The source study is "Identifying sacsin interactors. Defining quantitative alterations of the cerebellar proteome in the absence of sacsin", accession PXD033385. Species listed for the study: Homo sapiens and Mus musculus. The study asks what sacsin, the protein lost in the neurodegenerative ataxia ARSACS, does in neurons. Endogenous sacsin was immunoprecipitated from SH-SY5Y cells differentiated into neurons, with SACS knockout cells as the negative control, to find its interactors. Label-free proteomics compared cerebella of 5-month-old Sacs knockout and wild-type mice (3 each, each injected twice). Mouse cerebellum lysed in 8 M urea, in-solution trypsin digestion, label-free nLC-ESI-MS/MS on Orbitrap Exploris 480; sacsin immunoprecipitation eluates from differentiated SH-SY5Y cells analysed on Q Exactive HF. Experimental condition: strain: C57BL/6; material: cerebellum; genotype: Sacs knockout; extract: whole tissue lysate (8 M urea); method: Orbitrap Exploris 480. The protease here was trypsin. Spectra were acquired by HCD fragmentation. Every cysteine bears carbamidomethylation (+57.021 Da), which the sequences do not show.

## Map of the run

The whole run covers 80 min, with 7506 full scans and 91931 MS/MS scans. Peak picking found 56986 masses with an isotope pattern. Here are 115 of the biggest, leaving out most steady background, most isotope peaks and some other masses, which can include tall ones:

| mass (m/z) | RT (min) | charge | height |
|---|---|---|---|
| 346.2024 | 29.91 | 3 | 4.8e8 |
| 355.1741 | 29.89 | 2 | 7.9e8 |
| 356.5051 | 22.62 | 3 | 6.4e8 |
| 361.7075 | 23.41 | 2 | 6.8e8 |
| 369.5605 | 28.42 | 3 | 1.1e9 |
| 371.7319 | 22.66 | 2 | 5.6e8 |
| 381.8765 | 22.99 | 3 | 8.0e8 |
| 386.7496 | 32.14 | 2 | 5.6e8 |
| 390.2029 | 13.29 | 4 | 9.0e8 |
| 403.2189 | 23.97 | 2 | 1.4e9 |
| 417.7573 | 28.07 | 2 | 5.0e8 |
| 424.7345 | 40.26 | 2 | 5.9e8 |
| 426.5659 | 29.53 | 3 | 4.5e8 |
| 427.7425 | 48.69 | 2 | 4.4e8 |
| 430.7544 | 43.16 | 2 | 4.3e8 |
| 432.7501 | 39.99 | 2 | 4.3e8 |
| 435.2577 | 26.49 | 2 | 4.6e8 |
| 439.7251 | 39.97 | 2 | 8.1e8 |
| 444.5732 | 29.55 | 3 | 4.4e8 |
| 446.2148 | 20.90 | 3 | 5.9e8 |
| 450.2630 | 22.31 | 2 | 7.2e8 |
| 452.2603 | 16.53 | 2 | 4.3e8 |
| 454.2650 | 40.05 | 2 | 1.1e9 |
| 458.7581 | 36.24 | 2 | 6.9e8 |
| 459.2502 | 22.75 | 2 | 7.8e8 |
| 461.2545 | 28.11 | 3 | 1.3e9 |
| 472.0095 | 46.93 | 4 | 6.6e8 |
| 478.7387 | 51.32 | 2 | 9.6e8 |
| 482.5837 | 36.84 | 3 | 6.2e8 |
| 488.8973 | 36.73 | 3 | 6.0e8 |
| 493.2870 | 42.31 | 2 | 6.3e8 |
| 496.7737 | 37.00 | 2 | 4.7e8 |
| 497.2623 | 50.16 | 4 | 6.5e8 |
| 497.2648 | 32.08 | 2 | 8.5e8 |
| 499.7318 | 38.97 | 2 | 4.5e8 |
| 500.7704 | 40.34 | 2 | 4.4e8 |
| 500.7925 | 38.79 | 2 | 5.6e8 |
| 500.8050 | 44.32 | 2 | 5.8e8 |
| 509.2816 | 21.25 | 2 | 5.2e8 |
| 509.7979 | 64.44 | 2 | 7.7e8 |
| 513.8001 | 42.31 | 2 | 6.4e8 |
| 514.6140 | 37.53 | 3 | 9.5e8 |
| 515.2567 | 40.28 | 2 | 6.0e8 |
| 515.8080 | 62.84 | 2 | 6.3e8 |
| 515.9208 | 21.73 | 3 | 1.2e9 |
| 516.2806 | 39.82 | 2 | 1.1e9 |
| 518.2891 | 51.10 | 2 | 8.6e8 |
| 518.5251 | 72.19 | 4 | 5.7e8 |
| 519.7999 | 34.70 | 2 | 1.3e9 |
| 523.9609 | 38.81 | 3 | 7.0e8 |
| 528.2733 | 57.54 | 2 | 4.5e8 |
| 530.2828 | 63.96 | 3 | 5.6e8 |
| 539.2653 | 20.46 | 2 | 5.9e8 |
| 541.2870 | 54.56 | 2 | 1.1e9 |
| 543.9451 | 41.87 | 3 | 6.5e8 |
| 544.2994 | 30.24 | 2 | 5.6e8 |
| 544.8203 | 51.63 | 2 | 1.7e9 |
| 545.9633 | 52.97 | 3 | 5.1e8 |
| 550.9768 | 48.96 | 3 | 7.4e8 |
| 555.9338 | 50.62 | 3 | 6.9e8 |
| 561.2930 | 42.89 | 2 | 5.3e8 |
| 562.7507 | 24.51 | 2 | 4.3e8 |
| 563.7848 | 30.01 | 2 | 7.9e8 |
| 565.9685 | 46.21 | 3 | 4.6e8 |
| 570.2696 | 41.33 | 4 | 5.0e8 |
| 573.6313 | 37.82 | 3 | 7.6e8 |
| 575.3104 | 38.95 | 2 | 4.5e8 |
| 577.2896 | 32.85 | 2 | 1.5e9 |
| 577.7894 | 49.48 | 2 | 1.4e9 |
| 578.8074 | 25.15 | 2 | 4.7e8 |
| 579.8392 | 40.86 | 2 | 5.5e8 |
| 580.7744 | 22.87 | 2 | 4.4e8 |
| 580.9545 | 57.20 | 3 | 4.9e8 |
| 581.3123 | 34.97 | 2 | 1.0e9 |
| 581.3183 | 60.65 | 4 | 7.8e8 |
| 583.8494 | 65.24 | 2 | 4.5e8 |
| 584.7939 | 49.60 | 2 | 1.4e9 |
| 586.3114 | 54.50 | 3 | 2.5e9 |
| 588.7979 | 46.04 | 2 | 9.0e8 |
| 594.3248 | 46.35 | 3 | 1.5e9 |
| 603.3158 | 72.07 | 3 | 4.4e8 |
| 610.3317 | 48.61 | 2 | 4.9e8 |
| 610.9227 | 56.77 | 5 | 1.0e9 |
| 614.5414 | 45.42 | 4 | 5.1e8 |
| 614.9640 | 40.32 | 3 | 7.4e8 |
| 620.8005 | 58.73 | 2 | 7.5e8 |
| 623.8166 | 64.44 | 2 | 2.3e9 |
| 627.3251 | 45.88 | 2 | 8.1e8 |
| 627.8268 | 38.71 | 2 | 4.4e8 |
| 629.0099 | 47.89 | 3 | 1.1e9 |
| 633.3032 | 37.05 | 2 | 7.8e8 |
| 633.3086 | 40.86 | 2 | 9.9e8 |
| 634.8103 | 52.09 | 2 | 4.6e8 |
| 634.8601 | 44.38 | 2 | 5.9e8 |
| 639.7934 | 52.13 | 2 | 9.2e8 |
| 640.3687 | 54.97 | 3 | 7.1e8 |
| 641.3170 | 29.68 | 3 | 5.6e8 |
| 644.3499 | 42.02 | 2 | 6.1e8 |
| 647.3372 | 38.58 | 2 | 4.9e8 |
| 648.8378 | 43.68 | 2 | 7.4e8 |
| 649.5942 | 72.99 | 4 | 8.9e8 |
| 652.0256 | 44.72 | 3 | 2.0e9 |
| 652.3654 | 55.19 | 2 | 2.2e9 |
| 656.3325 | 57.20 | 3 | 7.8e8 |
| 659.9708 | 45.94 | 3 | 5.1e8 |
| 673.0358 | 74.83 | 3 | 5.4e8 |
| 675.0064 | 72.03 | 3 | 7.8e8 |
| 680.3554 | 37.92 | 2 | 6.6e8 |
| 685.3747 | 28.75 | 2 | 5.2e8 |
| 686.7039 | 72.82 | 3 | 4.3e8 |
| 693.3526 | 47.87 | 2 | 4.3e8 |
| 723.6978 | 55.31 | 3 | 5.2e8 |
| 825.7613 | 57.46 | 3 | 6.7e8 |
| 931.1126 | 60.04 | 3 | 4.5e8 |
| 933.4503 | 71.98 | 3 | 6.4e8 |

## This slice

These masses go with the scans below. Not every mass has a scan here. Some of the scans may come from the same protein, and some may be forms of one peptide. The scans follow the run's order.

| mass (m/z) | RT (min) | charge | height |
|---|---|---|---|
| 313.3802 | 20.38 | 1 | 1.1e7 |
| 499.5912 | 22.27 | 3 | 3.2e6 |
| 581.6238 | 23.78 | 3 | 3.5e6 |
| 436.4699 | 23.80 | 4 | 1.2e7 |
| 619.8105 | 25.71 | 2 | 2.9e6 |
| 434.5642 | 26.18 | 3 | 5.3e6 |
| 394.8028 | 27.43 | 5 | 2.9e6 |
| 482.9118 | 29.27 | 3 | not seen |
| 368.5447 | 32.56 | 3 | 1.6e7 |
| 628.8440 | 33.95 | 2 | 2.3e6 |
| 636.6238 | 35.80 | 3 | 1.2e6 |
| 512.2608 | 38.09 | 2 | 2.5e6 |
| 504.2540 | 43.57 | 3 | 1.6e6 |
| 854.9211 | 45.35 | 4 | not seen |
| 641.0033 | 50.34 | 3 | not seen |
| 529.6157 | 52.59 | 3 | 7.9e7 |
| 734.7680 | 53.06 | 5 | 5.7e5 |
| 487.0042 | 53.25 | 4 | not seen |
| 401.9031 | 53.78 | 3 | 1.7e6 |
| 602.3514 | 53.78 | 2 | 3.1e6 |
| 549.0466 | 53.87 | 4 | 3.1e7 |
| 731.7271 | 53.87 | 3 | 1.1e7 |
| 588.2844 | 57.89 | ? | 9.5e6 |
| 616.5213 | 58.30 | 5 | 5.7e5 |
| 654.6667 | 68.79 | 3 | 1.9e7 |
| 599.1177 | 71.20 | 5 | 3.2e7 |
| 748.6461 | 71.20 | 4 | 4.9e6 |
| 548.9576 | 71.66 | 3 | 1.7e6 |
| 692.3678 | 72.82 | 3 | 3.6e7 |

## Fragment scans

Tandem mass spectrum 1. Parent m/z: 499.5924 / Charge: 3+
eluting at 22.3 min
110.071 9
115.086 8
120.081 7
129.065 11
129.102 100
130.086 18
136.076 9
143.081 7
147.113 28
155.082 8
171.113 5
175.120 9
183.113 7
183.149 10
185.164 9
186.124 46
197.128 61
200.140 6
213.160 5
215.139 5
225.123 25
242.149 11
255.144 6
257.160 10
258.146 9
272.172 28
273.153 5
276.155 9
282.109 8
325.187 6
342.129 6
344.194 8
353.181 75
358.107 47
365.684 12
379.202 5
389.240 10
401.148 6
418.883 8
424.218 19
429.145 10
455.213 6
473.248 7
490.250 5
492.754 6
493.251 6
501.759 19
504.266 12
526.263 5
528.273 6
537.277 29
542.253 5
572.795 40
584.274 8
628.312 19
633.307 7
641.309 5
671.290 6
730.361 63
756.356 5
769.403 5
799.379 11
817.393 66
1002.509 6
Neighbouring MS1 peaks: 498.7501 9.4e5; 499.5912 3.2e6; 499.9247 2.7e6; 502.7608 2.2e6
Suggested sequence: [-18.0106]-ELQAAGKSPEDLEK (confidence 75%); or something else (confidence 25%)
From: Glucose-6-phosphate isomerase (Gpi, P06745), if the peptide is right
Interpreted peaks:
int. AA-CO: 115.086
int. AG: 129.065
y1-H2O: 129.102
y1-NH3: 130.086
int. AA: 143.081
y1: 147.113
int. GK: 186.124
a2: 197.128
b2: 225.123
int. LQ: 242.149
int. GKS-H2O: 255.144
int. AGK: 257.160
y2-H2O: 258.146
int. GKS: 273.153
y2: 276.155
a3: 325.187
int. PED: 342.129
int. AGKS: 344.194
b3: 353.181
y6^2: 365.684
y3: 389.240
b4: 424.218
int. PEDL: 455.213
y8^2: 473.248
y9-H2O^2: 492.754
y9-H2O^2 13C: 493.251
y9^2: 501.759
y4: 504.266
y10-H2O^2: 528.273
y10^2: 537.277
y11^2: 572.795
y12-NH3^2: 628.312
y5: 633.307
y6: 730.361
y7-H2O: 799.379
y7: 817.393
y9: 1002.509

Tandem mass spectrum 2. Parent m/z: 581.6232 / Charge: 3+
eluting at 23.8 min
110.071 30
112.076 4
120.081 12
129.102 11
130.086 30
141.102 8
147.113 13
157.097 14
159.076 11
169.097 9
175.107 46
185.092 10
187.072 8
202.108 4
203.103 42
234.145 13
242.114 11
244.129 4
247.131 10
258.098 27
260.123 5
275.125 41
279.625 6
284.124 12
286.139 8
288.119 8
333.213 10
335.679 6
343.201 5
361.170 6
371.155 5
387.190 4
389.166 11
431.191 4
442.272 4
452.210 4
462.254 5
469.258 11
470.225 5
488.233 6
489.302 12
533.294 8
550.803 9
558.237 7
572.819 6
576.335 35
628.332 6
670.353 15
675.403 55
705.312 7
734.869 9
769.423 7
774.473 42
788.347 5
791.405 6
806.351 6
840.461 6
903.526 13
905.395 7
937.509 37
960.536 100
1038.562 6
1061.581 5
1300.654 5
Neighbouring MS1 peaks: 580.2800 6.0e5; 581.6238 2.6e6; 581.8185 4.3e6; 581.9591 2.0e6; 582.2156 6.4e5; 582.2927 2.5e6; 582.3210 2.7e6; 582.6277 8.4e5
Suggested sequence: HHPADFTPAVHASLDK (confidence 99%)
From: Hemoglobin subunit alpha (Hba, P01942) (or a close relative)
Interpreted peaks:
H immonium: 110.071
F immonium: 120.081
y1-H2O: 129.102
y1-NH3: 130.086
y1: 147.113
y2-H2O: 244.129
a2: 247.131
b2: 275.125
b5^2: 279.625
int. PAD: 284.124
y6^2: 335.679
int. ASLD: 387.190
int. PADF: 431.191
b8^2: 452.210
y4: 462.254
y9^2: 469.258
y5: 533.294
b5: 558.237
y6: 670.353
b6: 705.312
y14^2: 734.869
y7: 769.423
b7-H2O: 788.347
b7: 806.351
y8: 840.461
y9: 937.509
y10: 1038.562
y12: 1300.654
Likely also present: TTGEVVSGVVSK, charge 2, m/z 581.82; its peaks: b2 203.103, y2 234.145, b3 260.123, y3 333.213, b4 389.166, b5 488.233, y5 489.302, y6 576.335, y7 675.403, y8 774.473, y10 960.536, y11 1061.581

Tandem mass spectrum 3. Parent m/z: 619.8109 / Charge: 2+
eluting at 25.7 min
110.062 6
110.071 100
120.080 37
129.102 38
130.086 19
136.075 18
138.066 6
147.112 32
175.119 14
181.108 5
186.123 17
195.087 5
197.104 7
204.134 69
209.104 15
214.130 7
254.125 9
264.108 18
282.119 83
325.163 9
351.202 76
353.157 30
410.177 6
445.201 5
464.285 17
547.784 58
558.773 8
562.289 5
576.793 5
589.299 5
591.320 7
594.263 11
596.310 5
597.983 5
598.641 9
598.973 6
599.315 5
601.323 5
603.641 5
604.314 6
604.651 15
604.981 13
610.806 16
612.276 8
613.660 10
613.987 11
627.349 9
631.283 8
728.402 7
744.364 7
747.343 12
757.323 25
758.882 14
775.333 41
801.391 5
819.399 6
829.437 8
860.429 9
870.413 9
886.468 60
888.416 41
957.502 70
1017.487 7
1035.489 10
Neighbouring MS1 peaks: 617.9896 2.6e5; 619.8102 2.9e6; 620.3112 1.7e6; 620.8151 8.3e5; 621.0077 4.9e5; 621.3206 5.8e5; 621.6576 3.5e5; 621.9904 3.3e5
Suggested sequence: SGHAGTTYIFGK (confidence 99%)
From: Neurexin-2-beta (Nrxn2, E9PUN2)
Interpreted peaks:
H immonium: 110.071
F immonium: 120.080
y1-H2O: 129.102
y1-NH3: 130.086
Y immonium: 136.075
y1: 147.112
int. HA-CO: 181.108
y2-H2O: 186.123
int. GH: 195.087
y2: 204.134
int. HA: 209.104
a3: 254.125
b3-H2O: 264.108
b3: 282.119
a4: 325.163
y3: 351.202
b4: 353.157
b5: 410.177
y4: 464.285
y10^2: 547.784
b7-H2O: 594.263
precursor-H2O^2: 610.806
b7: 612.276
y5: 627.349
y6: 728.402
a8: 747.343
b8-H2O: 757.323
b8: 775.333
y7: 829.437
a9: 860.429
b9-H2O: 870.413
y8: 886.468
b9: 888.416
y9: 957.502
b10: 1035.489

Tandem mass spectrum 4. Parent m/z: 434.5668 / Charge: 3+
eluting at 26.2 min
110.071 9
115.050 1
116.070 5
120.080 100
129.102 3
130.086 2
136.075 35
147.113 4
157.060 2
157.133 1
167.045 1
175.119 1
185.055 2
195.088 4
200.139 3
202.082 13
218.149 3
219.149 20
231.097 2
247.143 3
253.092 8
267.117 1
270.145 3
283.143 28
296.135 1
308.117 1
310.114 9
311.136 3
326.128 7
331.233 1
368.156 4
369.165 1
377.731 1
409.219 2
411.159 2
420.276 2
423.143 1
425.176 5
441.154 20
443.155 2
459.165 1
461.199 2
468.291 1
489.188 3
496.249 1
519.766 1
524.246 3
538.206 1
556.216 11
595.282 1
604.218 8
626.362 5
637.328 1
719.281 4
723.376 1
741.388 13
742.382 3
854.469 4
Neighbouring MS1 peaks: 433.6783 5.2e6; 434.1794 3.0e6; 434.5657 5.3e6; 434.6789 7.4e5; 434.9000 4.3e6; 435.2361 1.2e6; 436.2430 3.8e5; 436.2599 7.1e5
Suggested sequence: FVSNIDGTHIAK (confidence 98%)
From: Glucose-6-phosphate isomerase (Gpi, P06745)
Interpreted peaks:
H immonium: 110.071
F immonium: 120.080
y1-H2O: 129.102
y1-NH3: 130.086
y1: 147.113
y2-H2O: 200.139
int. SN: 202.082
y2: 218.149
a2: 219.149
b2: 247.143
int. GTH: 296.135
y3: 331.233
int. GTHI: 409.219
int. DGTH: 411.159
y4: 468.291
y10-NH3^2: 519.766
y6: 626.362
y7-H2O: 723.376
y7: 741.388
y8: 854.469

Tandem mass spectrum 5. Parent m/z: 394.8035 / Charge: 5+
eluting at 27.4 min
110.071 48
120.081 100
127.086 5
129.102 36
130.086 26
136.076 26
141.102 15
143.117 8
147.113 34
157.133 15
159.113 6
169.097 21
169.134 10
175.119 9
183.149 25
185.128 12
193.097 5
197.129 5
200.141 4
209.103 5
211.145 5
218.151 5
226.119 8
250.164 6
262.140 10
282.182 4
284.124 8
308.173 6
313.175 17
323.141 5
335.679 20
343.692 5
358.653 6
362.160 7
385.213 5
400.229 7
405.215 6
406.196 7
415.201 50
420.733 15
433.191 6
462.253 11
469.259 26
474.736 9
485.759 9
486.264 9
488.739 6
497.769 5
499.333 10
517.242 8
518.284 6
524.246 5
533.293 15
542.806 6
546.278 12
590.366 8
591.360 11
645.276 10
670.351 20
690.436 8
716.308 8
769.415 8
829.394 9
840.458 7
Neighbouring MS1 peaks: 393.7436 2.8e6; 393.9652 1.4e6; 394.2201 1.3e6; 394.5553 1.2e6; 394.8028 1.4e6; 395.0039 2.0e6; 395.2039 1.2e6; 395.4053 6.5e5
Relative to scan 2, the neutral mass is about 227.13 Da heavier. Recurring here: that scan's y1, y4, y5, y7, y8 and y9^2.
Suggested sequence: ARHHPADFTPAVHASLDK (confidence 90%)
From: a variant or close relative of Hemoglobin subunit alpha (Hba, P01942)
Interpreted peaks:
H immonium: 110.071
F immonium: 120.081
y1-H2O: 129.102
y1-NH3: 130.086
int. PA-CO: 141.102
y1: 147.113
int. PA: 169.097
int. HA: 209.103
y2: 262.140
int. PAD: 284.124
int. AVH: 308.173
y9^3: 313.175
b6^2: 335.679
y7^2: 385.213
y8^2: 420.733
y4: 462.253
y9^2: 469.259
y5: 533.293
b6: 670.351
y7: 769.415
y8: 840.458

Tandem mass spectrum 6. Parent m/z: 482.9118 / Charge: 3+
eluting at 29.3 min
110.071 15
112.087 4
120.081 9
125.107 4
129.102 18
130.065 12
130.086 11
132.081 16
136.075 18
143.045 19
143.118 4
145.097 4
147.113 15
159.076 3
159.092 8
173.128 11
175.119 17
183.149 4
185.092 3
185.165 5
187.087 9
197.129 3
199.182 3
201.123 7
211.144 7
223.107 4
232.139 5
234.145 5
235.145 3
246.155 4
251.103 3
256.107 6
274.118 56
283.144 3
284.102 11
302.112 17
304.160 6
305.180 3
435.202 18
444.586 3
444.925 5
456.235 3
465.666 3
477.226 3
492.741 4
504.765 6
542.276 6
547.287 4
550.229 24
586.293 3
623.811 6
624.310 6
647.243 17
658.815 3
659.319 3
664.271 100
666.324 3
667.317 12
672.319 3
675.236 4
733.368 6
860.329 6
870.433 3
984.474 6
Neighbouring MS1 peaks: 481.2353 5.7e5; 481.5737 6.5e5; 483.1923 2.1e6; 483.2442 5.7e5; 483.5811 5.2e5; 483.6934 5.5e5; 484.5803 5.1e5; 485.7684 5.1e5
Suggested sequence: LSYVNHAEDLASK (confidence 99%)
From: Cyclin-dependent kinase 14 (Cdk14, O35495)
Interpreted peaks:
H immonium: 110.071
y1-H2O: 129.102
y1-NH3: 130.086
Y immonium: 136.075
y1: 147.113
a2: 173.128
b2: 201.123
y2: 234.145
y3: 305.180
y9^2: 492.741
y10^2: 542.276
y11^2: 623.811
y11^2 13C: 624.310
y12-NH3^2: 658.815
y12-NH3^2 13C: 659.319
y12^2: 667.317
y7: 733.368
y8: 870.433
y9: 984.474

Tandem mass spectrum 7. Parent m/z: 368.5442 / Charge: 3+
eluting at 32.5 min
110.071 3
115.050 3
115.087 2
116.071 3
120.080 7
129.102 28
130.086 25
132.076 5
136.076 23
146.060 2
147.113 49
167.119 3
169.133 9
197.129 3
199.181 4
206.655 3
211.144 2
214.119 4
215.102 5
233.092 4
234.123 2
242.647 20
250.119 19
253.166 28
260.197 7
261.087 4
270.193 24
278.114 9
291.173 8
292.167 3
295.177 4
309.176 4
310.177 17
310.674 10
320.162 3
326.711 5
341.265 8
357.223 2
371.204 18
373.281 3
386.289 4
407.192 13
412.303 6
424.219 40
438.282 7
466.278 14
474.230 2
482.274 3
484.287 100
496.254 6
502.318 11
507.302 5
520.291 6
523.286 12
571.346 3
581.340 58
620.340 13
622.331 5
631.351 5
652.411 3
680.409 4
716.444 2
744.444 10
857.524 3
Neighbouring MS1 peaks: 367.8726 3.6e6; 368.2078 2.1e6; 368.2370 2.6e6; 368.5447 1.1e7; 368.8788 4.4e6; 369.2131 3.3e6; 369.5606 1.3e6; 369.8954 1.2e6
Suggested sequence: none found

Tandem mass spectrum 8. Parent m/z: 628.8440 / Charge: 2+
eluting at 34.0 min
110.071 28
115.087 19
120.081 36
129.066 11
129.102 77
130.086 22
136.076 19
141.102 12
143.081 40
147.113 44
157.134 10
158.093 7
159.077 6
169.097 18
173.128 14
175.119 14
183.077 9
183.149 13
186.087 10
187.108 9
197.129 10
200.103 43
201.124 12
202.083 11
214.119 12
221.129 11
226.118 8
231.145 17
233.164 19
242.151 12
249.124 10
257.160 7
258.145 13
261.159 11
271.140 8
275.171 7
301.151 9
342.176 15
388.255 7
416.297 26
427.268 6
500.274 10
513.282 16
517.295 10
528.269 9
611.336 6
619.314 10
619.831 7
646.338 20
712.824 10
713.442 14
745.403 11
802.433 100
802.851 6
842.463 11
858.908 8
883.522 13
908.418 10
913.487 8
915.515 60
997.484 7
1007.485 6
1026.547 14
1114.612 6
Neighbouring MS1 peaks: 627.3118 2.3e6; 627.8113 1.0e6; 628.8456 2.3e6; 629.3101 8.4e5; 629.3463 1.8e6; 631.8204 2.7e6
Suggested sequence: AAAQLGVEELQK (confidence 99%)
From: Golgin A2 (Golga2, A0A6I8MX07)
Interpreted peaks:
a2: 115.087
y1-H2O: 129.102
y1-NH3: 130.086
b2: 143.081
y1: 147.113
int. AQ: 200.103
b3: 214.119
int. QL: 242.151
y2-H2O: 257.160
y2-NH3: 258.145
int. AAQ: 271.140
y2: 275.171
b4: 342.176
y3: 388.255
y4-NH3: 500.274
y9-H2O^2: 513.282
y4: 517.295
y5: 646.338
y6: 745.403
y7: 802.433
y8: 915.515
y9-NH3: 1026.547
y10: 1114.612

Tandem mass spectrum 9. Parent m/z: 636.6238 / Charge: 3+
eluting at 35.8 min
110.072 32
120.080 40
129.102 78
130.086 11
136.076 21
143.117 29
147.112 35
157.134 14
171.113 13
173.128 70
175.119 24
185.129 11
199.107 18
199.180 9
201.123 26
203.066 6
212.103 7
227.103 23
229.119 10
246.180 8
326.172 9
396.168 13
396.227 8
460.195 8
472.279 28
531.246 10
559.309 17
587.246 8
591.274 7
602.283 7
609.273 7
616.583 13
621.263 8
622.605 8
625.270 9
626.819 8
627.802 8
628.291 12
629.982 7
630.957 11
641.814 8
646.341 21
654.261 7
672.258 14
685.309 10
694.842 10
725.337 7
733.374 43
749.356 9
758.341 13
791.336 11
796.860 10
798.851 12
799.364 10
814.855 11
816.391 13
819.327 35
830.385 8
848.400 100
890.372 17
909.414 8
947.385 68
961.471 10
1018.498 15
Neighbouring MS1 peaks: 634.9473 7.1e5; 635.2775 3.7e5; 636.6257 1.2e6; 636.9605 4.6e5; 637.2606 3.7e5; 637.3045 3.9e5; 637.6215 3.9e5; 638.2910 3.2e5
Suggested sequence: MMHGGTGFAGIDSSSPEVK (confidence 99%)
From: Poly(rC)-binding protein 1 (Pcbp1, P60335)
Interpreted peaks:
H immonium: 110.072
F immonium: 120.080
y1-H2O: 129.102
y1-NH3: 130.086
int. GI-CO: 143.117
y1: 147.112
int. GI: 171.113
int. PE-CO: 199.107
int. ID-CO: 201.123
int. DS: 203.066
int. PE: 227.103
int. ID: 229.119
y2: 246.180
int. PEV: 326.172
y4: 472.279
y5: 559.309
precursor-NH3^3: 630.957
y6: 646.341
b7: 672.258
y7: 733.374
a8: 791.336
b8: 819.327
y8-H2O: 830.385
y8: 848.400
b9: 890.372
b10: 947.385
y9: 961.471
y10: 1018.498

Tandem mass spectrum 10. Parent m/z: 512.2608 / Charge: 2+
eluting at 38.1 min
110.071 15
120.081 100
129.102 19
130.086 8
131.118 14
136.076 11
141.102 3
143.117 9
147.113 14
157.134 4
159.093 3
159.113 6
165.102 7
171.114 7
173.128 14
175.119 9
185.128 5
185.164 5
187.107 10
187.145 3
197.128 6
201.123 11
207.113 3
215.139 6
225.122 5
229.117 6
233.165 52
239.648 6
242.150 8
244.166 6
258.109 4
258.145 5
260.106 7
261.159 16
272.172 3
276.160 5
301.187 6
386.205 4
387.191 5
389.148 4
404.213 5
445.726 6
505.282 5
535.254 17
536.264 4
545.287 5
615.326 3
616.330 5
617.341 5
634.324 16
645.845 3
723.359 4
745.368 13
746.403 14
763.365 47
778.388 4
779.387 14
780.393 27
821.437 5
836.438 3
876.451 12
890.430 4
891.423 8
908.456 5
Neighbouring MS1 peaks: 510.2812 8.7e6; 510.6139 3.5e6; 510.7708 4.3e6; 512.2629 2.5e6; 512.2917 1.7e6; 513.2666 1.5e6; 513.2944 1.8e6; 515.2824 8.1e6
Suggested sequence: FLEVMQEK (confidence 99%)
From: Golgin A2 (Golga2, A0A6I8MX07)
Interpreted peaks:
F immonium: 120.081
y1-H2O: 129.102
y1-NH3: 130.086
y1: 147.113
int. EV-CO: 201.123
int. EV: 229.117
a2: 233.165
int. QE: 258.109
y2-H2O: 258.145
int. MQ: 260.106
b2: 261.159
y2: 276.160
y3-H2O: 386.205
y3-NH3: 387.191
int. MQE: 389.148
y3: 404.213
y4: 535.254
y5: 634.324
y6: 763.365
y7: 876.451

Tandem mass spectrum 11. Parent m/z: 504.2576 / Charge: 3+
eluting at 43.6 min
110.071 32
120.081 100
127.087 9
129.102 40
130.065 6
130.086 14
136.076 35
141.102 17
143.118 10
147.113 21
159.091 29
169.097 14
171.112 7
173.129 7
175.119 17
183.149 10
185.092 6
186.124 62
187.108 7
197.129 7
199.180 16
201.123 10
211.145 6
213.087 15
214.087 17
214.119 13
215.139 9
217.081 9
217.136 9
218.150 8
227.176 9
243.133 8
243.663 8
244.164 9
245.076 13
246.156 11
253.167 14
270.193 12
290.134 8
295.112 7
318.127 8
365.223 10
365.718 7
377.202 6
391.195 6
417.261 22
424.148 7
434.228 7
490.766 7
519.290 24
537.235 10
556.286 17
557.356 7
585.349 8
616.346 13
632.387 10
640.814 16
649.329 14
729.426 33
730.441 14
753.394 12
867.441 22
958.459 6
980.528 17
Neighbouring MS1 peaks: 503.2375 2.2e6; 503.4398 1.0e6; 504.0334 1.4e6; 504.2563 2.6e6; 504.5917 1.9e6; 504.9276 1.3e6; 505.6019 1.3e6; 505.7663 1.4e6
Suggested sequence: NVWMINHLQEAR (confidence 99%)
From: Palmitoyltransferase ZDHHC17 (Zdhhc17, Q80TN5)
Interpreted peaks:
H immonium: 110.071
W immonium: 159.091
y1: 175.119
a2: 186.124
b2: 214.119
y2: 246.156
y6^2: 377.202
y7^2: 434.228
y8^2: 490.766
y9^2: 556.286
y5: 616.346
y10-NH3^2: 640.814
y10^2: 649.329
y6: 753.394
y7: 867.441
y8: 980.528

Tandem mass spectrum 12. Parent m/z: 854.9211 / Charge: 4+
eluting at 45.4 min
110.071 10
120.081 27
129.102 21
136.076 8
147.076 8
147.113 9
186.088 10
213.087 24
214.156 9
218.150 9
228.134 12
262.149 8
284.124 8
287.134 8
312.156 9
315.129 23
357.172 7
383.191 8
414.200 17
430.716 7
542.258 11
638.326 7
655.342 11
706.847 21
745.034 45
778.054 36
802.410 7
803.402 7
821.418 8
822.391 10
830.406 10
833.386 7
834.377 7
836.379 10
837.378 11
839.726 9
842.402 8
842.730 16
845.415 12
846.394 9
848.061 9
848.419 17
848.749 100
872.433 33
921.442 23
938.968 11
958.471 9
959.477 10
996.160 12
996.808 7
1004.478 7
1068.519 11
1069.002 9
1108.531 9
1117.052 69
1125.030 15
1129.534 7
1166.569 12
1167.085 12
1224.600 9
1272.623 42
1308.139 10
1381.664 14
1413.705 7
Suggested sequence: GGAEVQIFAPDVPQMHVIDHTKGEPSERESR (confidence 99%)
From: Glutamine amidotransferase-like class 1 domain-containing protein 3, mitochondrial (Gatd3, Q9D172)
Interpreted peaks:
H immonium: 110.071
F immonium: 120.081
b3: 186.088
int. PD: 213.087
int. VQ: 228.134
y2: 262.149
int. APD: 284.124
a4: 287.134
int. PDV: 312.156
b4: 315.129
int. APDV: 383.191
b5: 414.200
y7^2: 430.716
b6: 542.258
y11^2: 638.326
b7: 655.342
y12^2: 706.847
y19^3: 745.034
y20^3: 778.054
b8: 802.410
b16-H2O^2: 830.406
y7-H2O: 842.402
y22^3: 848.749
y23^3: 872.433
y24^3: 921.442
y16^2: 938.968
y17^2: 1004.478
y18^2: 1068.519
y19-NH3^2: 1108.531
y19^2: 1117.052
y20^2: 1166.569
y22^2: 1272.623
y23^2: 1308.139
y24^2: 1381.664

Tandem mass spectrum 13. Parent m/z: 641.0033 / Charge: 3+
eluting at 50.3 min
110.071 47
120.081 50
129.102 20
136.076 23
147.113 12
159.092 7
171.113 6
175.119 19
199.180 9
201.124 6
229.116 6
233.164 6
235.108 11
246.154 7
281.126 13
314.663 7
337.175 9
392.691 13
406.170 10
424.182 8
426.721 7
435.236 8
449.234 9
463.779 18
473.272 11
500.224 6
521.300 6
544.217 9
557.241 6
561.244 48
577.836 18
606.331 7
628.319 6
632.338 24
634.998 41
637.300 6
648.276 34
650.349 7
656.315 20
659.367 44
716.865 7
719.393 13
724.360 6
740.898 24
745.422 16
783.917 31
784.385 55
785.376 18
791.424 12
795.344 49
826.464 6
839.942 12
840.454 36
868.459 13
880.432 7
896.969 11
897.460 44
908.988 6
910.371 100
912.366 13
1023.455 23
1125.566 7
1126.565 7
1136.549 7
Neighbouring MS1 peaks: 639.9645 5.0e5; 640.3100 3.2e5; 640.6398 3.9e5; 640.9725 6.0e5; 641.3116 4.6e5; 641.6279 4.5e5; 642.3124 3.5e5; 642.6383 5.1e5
Suggested sequence: QGGPTYYIDTNALRVPR (confidence 99%)
From: Actin-like protein 6A (Actl6a, Q9Z2N8)
Interpreted peaks:
Y immonium: 136.076
y1: 175.119
b5-NH3: 424.182
y8^2: 463.779
y10^2: 577.836
precursor-H2O^3: 634.998
y11^2: 659.367
y12^2: 740.898
y13^2: 791.424
y14^2: 839.942
y15^2: 868.459
y16^2: 896.969

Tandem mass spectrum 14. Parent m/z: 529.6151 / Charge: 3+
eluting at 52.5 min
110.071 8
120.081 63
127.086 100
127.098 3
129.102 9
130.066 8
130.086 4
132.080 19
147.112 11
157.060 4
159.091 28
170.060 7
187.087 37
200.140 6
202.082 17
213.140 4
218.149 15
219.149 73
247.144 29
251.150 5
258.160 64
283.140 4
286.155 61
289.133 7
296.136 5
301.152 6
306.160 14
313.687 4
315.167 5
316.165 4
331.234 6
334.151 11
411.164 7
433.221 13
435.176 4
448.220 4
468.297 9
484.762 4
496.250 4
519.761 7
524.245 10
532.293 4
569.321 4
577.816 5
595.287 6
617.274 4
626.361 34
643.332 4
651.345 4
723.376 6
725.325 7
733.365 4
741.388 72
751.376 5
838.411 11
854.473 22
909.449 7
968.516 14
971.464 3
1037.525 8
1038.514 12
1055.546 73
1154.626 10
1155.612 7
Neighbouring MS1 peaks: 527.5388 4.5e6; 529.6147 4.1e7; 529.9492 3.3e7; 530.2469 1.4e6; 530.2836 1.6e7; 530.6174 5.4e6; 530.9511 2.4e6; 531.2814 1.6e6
Compared with scan 4, the neutral mass is about 285.14 Da heavier. Recurring here: that scan's y1, y2, y3, y4, y6, y7 and y8. Moved by the same mass: scan 4's b2 to 532.293 (b4 here).
Suggested sequence: VWFVSNIDGTHIAK (confidence 99%)
From: Glucose-6-phosphate isomerase (Gpi, P06745)
Interpreted peaks:
H immonium: 110.071
F immonium: 120.081
y1-H2O: 129.102
y1-NH3: 130.086
y1: 147.112
W immonium: 159.091
y2-H2O: 200.140
int. SN: 202.082
y2: 218.149
int. FV-CO: 219.149
int. FV: 247.144
int. HI: 251.150
a2: 258.160
int. VSN-H2O: 283.140
b2: 286.155
int. GTH: 296.136
int. VSN: 301.152
y6^2: 313.687
int. SNI: 315.167
y3: 331.234
int. DGTH: 411.164
b3: 433.221
int. FVSN: 448.220
y4: 468.297
y9^2: 484.762
y10-NH3^2: 519.761
b4: 532.293
y11^2: 577.816
y6: 626.361
y12^2: 651.345
y7-H2O: 723.376
b6: 733.365
y7: 741.388
y8: 854.473
y9: 968.516
y10-NH3: 1038.514
y10: 1055.546
y11: 1154.626

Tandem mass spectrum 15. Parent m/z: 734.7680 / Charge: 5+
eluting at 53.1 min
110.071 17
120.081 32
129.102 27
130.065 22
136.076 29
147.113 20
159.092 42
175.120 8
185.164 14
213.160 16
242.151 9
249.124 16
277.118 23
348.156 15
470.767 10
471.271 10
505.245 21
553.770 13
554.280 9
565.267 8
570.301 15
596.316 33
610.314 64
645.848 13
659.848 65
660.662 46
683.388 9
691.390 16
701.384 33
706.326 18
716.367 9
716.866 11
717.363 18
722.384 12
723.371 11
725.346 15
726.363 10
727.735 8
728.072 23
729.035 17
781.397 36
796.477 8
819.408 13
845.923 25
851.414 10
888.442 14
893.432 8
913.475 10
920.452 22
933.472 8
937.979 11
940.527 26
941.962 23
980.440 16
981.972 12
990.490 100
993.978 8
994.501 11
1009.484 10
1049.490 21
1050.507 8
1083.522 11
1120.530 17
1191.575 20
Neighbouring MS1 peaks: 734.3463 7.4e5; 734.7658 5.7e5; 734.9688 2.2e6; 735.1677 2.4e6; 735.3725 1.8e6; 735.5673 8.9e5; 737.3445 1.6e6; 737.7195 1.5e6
Suggested sequence: SGARVDHQTGPIVWGEPGTNGQHAFYQ[-17.0265]LIHQGTK (confidence 20%); or SGARVDHQTGPIVWGEPGTN[-17.0265]GQHAFYQLIHQGTK (confidence 15%); or something else (confidence 65%)
The peaks do not settle the modification site.
From: Glucose-6-phosphate isomerase (Gpi, P06745), if the peptide is right
Interpreted peaks (first sequence):
H immonium: 110.071
F immonium: 120.081
y1-H2O: 129.102
Y immonium: 136.076
y1: 147.113
W immonium: 159.092
int. IV-CO: 185.164
int. IV: 213.160
b5: 471.271
b10^2: 505.245
b11^2: 553.770
y5: 570.301
b12^2: 610.314
b13^2: 659.848
y18^3: 660.662
y6: 683.388
b7-NH3: 706.326
y33^5: 717.363
b15^2: 781.397
y7: 796.477
b16^2: 845.923
b8: 851.414
y17^2: 941.962
y18-NH3^2: 981.972
y18^2: 990.490
b10: 1009.484
b21-NH3^2: 1050.507
y20^2: 1083.522
b23^2: 1191.575

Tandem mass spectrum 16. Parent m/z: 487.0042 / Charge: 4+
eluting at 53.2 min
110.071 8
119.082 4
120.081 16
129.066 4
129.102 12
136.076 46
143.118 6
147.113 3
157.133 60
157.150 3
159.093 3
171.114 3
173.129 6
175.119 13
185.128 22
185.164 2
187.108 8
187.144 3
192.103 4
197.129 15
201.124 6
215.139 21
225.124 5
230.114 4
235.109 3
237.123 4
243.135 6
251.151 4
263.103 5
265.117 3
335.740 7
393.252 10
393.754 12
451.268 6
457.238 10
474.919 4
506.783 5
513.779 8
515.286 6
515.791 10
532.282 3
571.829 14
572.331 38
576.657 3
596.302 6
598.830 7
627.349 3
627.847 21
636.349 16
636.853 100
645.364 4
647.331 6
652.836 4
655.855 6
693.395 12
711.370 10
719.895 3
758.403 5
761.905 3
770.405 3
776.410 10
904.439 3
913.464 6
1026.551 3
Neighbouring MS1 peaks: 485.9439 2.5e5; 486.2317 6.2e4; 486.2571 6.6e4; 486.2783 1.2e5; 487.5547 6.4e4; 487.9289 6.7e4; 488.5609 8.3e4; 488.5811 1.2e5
Suggested sequence: ELYTQNGILHMLDRNK (confidence 99%)
From: RNA polymerase II subunit A C-terminal domain phosphatase SSU72 (Ssu72, Q9CY97)
Interpreted peaks:
H immonium: 110.071
y1-H2O: 129.102
Y immonium: 136.076
y1: 147.113
a2: 215.139
b2-H2O: 225.124
b2: 243.135
y7^2: 457.238
y8^2: 513.779
y4: 532.282
y10^2: 598.830
y5-H2O: 627.349
y5: 645.364
y11-NH3^2: 647.331
y11^2: 655.855
y12-NH3^2: 711.370
y12^2: 719.895
y6-H2O: 758.403
y13-NH3^2: 761.905
y13^2: 770.405
y6: 776.410
y7: 913.464
y8: 1026.551

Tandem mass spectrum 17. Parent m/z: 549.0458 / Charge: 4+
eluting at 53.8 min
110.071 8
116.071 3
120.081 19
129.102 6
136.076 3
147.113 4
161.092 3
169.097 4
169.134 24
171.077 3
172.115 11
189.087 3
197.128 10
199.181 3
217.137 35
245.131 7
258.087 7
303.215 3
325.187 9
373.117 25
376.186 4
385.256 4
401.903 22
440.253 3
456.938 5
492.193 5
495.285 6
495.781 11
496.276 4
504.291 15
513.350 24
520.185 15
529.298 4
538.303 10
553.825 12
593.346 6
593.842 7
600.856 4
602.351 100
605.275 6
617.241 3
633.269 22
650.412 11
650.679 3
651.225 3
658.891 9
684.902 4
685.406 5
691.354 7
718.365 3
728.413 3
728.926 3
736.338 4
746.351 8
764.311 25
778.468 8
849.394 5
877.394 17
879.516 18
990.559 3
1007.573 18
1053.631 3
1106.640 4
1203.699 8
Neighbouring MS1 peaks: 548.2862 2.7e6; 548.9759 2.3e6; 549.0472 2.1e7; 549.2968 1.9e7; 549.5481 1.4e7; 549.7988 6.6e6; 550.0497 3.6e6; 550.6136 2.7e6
Suggested sequence: MIPCDFLIPVQTQHPIRK (confidence 99%)
From: Glucose-6-phosphate isomerase (Gpi, P06745)
Interpreted peaks:
H immonium: 110.071
F immonium: 120.081
y1-H2O: 129.102
y1: 147.113
int. PV-CO: 169.134
int. PV: 197.128
a2: 217.137
b2: 245.131
y2: 303.215
int. PVQ: 325.187
int. PCD: 373.117
int. DFL: 376.186
y10^3: 401.903
y8-H2O^2: 495.285
y8-NH3^2: 495.781
y8^2: 504.291
y4: 513.350
int. PCDF: 520.185
y9^2: 553.825
y10-H2O^2: 593.346
y10-NH3^2: 593.842
y10^2: 602.351
b5: 617.241
int. PCDFL: 633.269
y5: 650.412
y11^2: 658.891
int. PVQTQH: 691.354
int. PCDFLI: 746.351
b6: 764.311
y6: 778.468
a7: 849.394
b7: 877.394
y7: 879.516
y8: 1007.573
y9: 1106.640
y10: 1203.699

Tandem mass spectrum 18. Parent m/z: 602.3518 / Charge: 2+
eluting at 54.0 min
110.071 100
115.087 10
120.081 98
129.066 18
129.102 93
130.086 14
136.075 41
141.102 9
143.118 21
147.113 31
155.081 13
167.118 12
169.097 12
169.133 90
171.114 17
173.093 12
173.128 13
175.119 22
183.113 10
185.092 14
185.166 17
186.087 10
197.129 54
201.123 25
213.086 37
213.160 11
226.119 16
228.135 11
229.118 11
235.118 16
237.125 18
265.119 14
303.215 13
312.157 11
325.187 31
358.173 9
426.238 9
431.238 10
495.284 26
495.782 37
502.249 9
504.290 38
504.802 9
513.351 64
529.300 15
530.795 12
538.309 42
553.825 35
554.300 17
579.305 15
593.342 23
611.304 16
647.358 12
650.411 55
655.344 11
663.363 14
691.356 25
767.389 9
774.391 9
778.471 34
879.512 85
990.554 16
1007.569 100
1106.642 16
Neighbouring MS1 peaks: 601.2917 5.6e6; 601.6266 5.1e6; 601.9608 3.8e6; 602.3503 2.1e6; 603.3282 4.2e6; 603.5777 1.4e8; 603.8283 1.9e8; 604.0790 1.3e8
Compared with scan 17, this peptide measures about 989.47 Da lighter. The peaks in common include scan 17's y4, y5, y6, y7, y8, y8^2, y9 and y9^2.
Suggested sequence: PVQTQHPIRK (confidence 99%)
From: Glucose-6-phosphate isomerase (Gpi, P06745)
Interpreted peaks:
H immonium: 110.071
y1-H2O: 129.102
y1-NH3: 130.086
y1: 147.113
a2: 169.133
b2: 197.129
int. VQ: 228.135
int. HP: 235.118
y2: 303.215
b3: 325.187
int. QTQ: 358.173
b4: 426.238
y8-H2O^2: 495.284
y8-NH3^2: 495.782
y8^2: 504.290
y4: 513.351
b9^2: 529.300
y9^2: 553.825
b5: 554.300
precursor-H2O^2: 593.342
y5: 650.411
b6: 691.356
y6: 778.471
y7: 879.512
y8-NH3: 990.554
y8: 1007.569
y9: 1106.642

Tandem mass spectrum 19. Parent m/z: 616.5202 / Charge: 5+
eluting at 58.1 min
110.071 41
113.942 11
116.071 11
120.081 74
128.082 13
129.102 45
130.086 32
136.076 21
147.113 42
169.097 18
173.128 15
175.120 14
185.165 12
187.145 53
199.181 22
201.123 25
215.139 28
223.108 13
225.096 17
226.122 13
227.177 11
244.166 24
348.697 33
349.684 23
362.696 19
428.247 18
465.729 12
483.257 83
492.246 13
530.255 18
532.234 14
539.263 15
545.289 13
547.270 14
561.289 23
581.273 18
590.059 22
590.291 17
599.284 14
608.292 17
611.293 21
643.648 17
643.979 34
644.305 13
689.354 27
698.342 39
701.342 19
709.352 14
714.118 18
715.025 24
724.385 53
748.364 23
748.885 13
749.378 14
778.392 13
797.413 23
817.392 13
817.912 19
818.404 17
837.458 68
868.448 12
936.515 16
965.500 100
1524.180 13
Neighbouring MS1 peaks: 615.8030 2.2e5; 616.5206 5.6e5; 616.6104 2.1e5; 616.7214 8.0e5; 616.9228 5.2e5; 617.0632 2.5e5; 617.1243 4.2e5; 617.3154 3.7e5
Suggested sequence: LLSHCLLVTLASHHPADFTPAVHAS[+27.9949]LDK (confidence 85%); or something else (confidence 15%)
From: Hemoglobin subunit alpha (Hba, P01942) (or a close relative)
Interpreted peaks:
H immonium: 110.071
F immonium: 120.081
y1-H2O: 129.102
y1-NH3: 130.086
y1: 147.113
int. PA: 169.097
int. LS-CO: 173.128
int. TL-CO: 187.145
a2: 199.181
int. LS: 201.123
int. TL: 215.139
int. SH: 225.096
b2: 227.177
y6^2: 349.684
b6^2: 362.696
y9^2: 483.257
y5: 561.289
b5: 611.293
y18^3: 643.648
y18^3 13C: 643.979
y6: 698.342
y20^3: 715.025
b6: 724.385
y14^2: 748.885
y7: 797.413
y15^2: 817.392
b7: 837.458
y8: 868.448
b8: 936.515
y9: 965.500

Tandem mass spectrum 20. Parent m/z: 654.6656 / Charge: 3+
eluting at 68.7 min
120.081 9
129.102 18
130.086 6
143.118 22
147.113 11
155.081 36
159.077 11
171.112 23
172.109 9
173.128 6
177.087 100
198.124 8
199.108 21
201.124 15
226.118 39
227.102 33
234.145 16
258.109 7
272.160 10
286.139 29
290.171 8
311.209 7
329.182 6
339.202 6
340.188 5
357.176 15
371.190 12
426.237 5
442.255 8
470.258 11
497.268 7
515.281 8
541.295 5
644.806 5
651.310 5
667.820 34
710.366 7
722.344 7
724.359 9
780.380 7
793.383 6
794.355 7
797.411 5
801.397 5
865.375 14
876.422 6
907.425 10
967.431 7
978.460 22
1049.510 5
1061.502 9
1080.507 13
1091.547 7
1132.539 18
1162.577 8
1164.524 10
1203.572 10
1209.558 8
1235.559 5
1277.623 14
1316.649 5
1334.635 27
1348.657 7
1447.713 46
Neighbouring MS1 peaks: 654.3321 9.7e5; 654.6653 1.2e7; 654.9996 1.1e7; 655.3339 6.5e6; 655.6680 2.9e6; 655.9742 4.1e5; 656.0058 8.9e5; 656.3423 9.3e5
Suggested sequence: VADALANAAGHLDDLPGALSA (confidence 99%)
From: a variant or close relative of Hemoglobin subunit alpha (Hba, P01942)
Interpreted peaks:
a2: 143.118
int. PG: 155.081
y2-H2O: 159.077
b2: 171.112
int. LS-CO: 173.128
y2: 177.087
int. LS: 201.124
int. PGA: 226.118
int. ADA: 258.109
y3-H2O: 272.160
b3: 286.139
y3: 290.171
a4: 329.182
int. LPGA: 339.202
b4: 357.176
int. ADAL: 371.190
int. PGALS: 426.237
b5: 470.258
y6-H2O: 497.268
y6: 515.281
b6: 541.295
b14^2: 667.820
b15^2: 724.359
b9-NH3: 780.380
b9: 797.411
b17^2: 801.397
b14: 1334.635
b15: 1447.713

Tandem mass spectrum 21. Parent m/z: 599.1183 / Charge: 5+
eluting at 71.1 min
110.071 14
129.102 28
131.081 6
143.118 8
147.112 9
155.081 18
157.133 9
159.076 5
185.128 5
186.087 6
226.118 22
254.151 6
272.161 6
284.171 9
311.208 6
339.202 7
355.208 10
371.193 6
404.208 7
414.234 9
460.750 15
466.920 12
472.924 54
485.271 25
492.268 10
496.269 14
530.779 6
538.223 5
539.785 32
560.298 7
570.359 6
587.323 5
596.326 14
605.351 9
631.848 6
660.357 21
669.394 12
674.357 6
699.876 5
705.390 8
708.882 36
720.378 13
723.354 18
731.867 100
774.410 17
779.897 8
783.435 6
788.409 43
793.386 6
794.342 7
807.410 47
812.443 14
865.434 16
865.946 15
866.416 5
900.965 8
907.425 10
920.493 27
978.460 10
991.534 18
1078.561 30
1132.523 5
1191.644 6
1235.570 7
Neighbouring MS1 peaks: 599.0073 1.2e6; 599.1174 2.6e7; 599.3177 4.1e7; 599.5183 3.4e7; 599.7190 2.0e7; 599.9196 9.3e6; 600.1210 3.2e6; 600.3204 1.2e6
Suggested sequence: KVADALANAAGHLDDLPGALSALSDLHAHK (confidence 99%)
From: a variant or close relative of Hemoglobin subunit alpha (Hba, P01942)
Interpreted peaks:
H immonium: 110.071
y1-H2O: 129.102
int. SA-CO: 131.081
y1: 147.112
int. PG: 155.081
int. AL-CO: 157.133
int. SA: 159.076
int. AL: 185.128
int. AN: 186.087
int. PGA: 226.118
int. ALS-H2O: 254.151
int. ALS: 272.161
y2: 284.171
int. LPGA: 339.202
y3: 355.208
int. ADAL: 371.193
y7^2: 404.208
b4: 414.234
y8^2: 460.750
y14^3: 472.924
b5: 485.271
y4: 492.268
y9^2: 496.269
y10-H2O^2: 530.779
y10^2: 539.785
b12^2: 560.298
y11-H2O^2: 587.323
y11^2: 596.326
y5: 605.351
y12^2: 631.848
y13^2: 660.357
b7: 669.394
b14^2: 674.357
y14-H2O^2: 699.876
y14^2: 708.882
y6: 720.378
b15-NH3^2: 723.354
b15^2: 731.867
b16-NH3^2: 779.897
b8: 783.435
b16^2: 788.409
y7: 807.410
b19^2: 900.965
y8: 920.493
y9: 991.534
y10: 1078.561
y11: 1191.644

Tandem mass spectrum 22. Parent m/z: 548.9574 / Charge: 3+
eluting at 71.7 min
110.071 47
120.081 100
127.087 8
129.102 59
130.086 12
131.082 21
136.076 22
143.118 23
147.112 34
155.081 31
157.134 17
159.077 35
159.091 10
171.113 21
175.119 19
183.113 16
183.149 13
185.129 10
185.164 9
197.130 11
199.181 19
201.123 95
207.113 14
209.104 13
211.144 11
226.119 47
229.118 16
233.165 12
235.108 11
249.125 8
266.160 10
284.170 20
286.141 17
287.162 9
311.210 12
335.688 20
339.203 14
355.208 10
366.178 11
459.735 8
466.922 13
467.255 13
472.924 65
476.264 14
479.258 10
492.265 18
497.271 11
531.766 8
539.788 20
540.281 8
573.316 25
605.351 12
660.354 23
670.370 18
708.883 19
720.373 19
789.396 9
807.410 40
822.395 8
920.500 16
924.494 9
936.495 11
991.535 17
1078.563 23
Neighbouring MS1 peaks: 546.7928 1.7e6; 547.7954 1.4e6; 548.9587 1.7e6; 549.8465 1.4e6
Against scan 21, this peptide measures about 1346.70 Da lighter. Recurring here: scan 21's y7, y8, y9, y10, y10^2, y13^2, y14^2 and y14^3.
Suggested sequence: DLPGALSALSDLHAHK (confidence 90%)
From: Hemoglobin subunit alpha (Hba, P01942) (or a close relative)
Interpreted peaks:
H immonium: 110.071
y1-H2O: 129.102
y1-NH3: 130.086
y1: 147.112
a2: 201.123
int. PGA: 226.119
b2: 229.118
y2-H2O: 266.160
y2: 284.170
int. LPGA: 339.203
y3: 355.208
int. DLH: 366.178
y14^3: 472.924
y4: 492.265
int. PGALSA: 497.271
y10^2: 539.788
y5: 605.351
y13^2: 660.354
y14^2: 708.883
y6: 720.373
y7-H2O: 789.396
y7: 807.410
y8: 920.500
y9: 991.535
y10: 1078.563

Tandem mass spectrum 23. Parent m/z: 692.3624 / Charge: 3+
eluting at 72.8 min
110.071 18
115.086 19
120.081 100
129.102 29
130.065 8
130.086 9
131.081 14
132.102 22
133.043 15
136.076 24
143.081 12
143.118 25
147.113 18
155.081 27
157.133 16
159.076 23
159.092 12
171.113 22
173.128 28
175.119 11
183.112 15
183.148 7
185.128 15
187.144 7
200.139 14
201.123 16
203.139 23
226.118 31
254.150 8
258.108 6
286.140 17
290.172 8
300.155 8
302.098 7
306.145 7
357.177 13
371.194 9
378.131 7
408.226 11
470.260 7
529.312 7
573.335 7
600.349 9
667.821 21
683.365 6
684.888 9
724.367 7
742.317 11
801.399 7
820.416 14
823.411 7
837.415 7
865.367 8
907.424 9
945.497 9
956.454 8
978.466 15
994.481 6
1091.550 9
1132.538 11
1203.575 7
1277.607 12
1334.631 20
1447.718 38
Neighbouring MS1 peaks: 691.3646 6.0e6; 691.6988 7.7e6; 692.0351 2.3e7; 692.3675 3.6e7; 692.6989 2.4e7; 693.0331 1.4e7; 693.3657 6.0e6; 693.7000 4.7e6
Compared with scan 20, this peptide measures about 113.09 Da heavier. The peaks in common include that scan's b3, b4, b5, b14, b14^2, b15, b15^2 and b17^2. Shifted by that mass: scan 20's y2 to 290.172 (y3 here).
Suggested sequence: VADALANAAGHLDDLPGALSAL (confidence 90%)
From: a variant or close relative of Hemoglobin subunit alpha (Hba, P01942)
Interpreted peaks:
H immonium: 110.071
y1: 132.102
a2: 143.118
b2: 171.113
y2-H2O: 185.128
y2: 203.139
int. PGA: 226.118
int. ADA: 258.108
b3: 286.140
y3: 290.172
int. DAL: 300.155
b4: 357.177
int. ADAL: 371.194
b5: 470.260
b14^2: 667.821
b15^2: 724.367
b17^2: 801.399
b10-NH3: 837.415
b14: 1334.631
b15: 1447.718

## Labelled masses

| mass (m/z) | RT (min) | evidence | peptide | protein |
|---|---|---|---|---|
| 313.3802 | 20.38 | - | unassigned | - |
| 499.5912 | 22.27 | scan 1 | [-18.0106]-ELQAAGKSPEDLEK (uncertain) | Gpi, if the peptide is right |
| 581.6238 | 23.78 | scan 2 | HHPADFTPAVHASLDK | Hba (or a close relative) |
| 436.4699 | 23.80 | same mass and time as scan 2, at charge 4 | HHPADFTPAVHASLDK | Hba (or a close relative) |
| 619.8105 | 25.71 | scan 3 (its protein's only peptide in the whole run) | SGHAGTTYIFGK | Nrxn2 (rests on one peptide) |
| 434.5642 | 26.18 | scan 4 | FVSNIDGTHIAK | Gpi |
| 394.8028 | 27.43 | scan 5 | ARHHPADFTPAVHASLDK | a variant or close relative of Hba |
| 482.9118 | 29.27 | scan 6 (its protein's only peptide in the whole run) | LSYVNHAEDLASK | Cdk14 (rests on one peptide) |
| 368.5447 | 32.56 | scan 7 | unassigned | - |
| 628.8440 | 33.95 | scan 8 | AAAQLGVEELQK | Golga2 |
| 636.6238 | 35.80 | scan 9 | MMHGGTGFAGIDSSSPEVK | Pcbp1 |
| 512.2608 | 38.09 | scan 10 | FLEVMQEK | Golga2 |
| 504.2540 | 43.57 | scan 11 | NVWMINHLQEAR | Zdhhc17 |
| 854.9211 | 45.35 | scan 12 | GGAEVQIFAPDVPQMHVIDHTKGEPSERESR | Gatd3 |
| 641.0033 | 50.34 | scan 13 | QGGPTYYIDTNALRVPR | Actl6a |
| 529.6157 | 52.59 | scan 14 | VWFVSNIDGTHIAK | Gpi |
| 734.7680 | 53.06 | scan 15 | SGARVDHQTGPIVWGEPGTNGQHAFYQ[-17.0265]LIHQGTK (only a guess) | Gpi, if the peptide is right |
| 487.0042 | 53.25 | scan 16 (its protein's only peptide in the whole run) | ELYTQNGILHMLDRNK | Ssu72 (rests on one peptide) |
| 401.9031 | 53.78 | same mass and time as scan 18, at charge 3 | PVQTQHPIRK | Gpi |
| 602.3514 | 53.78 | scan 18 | PVQTQHPIRK | Gpi |
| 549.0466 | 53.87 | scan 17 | MIPCDFLIPVQTQHPIRK | Gpi |
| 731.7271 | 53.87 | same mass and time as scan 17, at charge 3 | MIPCDFLIPVQTQHPIRK | Gpi |
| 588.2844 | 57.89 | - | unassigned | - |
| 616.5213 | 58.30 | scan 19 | LLSHCLLVTLASHHPADFTPAVHAS[+27.9949]LDK | Hba (or a close relative) |
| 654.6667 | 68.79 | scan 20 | VADALANAAGHLDDLPGALSA | a variant or close relative of Hba |
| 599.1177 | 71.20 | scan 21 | KVADALANAAGHLDDLPGALSALSDLHAHK | a variant or close relative of Hba |
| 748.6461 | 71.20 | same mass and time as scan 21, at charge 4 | KVADALANAAGHLDDLPGALSALSDLHAHK | a variant or close relative of Hba |
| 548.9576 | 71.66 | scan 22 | DLPGALSALSDLHAHK | Hba (or a close relative) |
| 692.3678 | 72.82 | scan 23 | VADALANAAGHLDDLPGALSAL | a variant or close relative of Hba |

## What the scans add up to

- Scans 2, 5, 19, 20, 21, 22 and 23: 7 peptides of Hemoglobin subunit alpha (Hba, P01942) or of its close relatives.
- Scans 4, 14, 17 and 18: 4 peptides of Glucose-6-phosphate isomerase (Gpi, P06745). These scans cover residues 181-194 and 401-418 of its 558 residues. Scans 1 and 15 may belong here too.
- Scans 8 and 10: 2 peptides of Golgin A2 (Golga2, A0A6I8MX07). These scans cover residues 356-367 and 836-843 of its 1026 residues.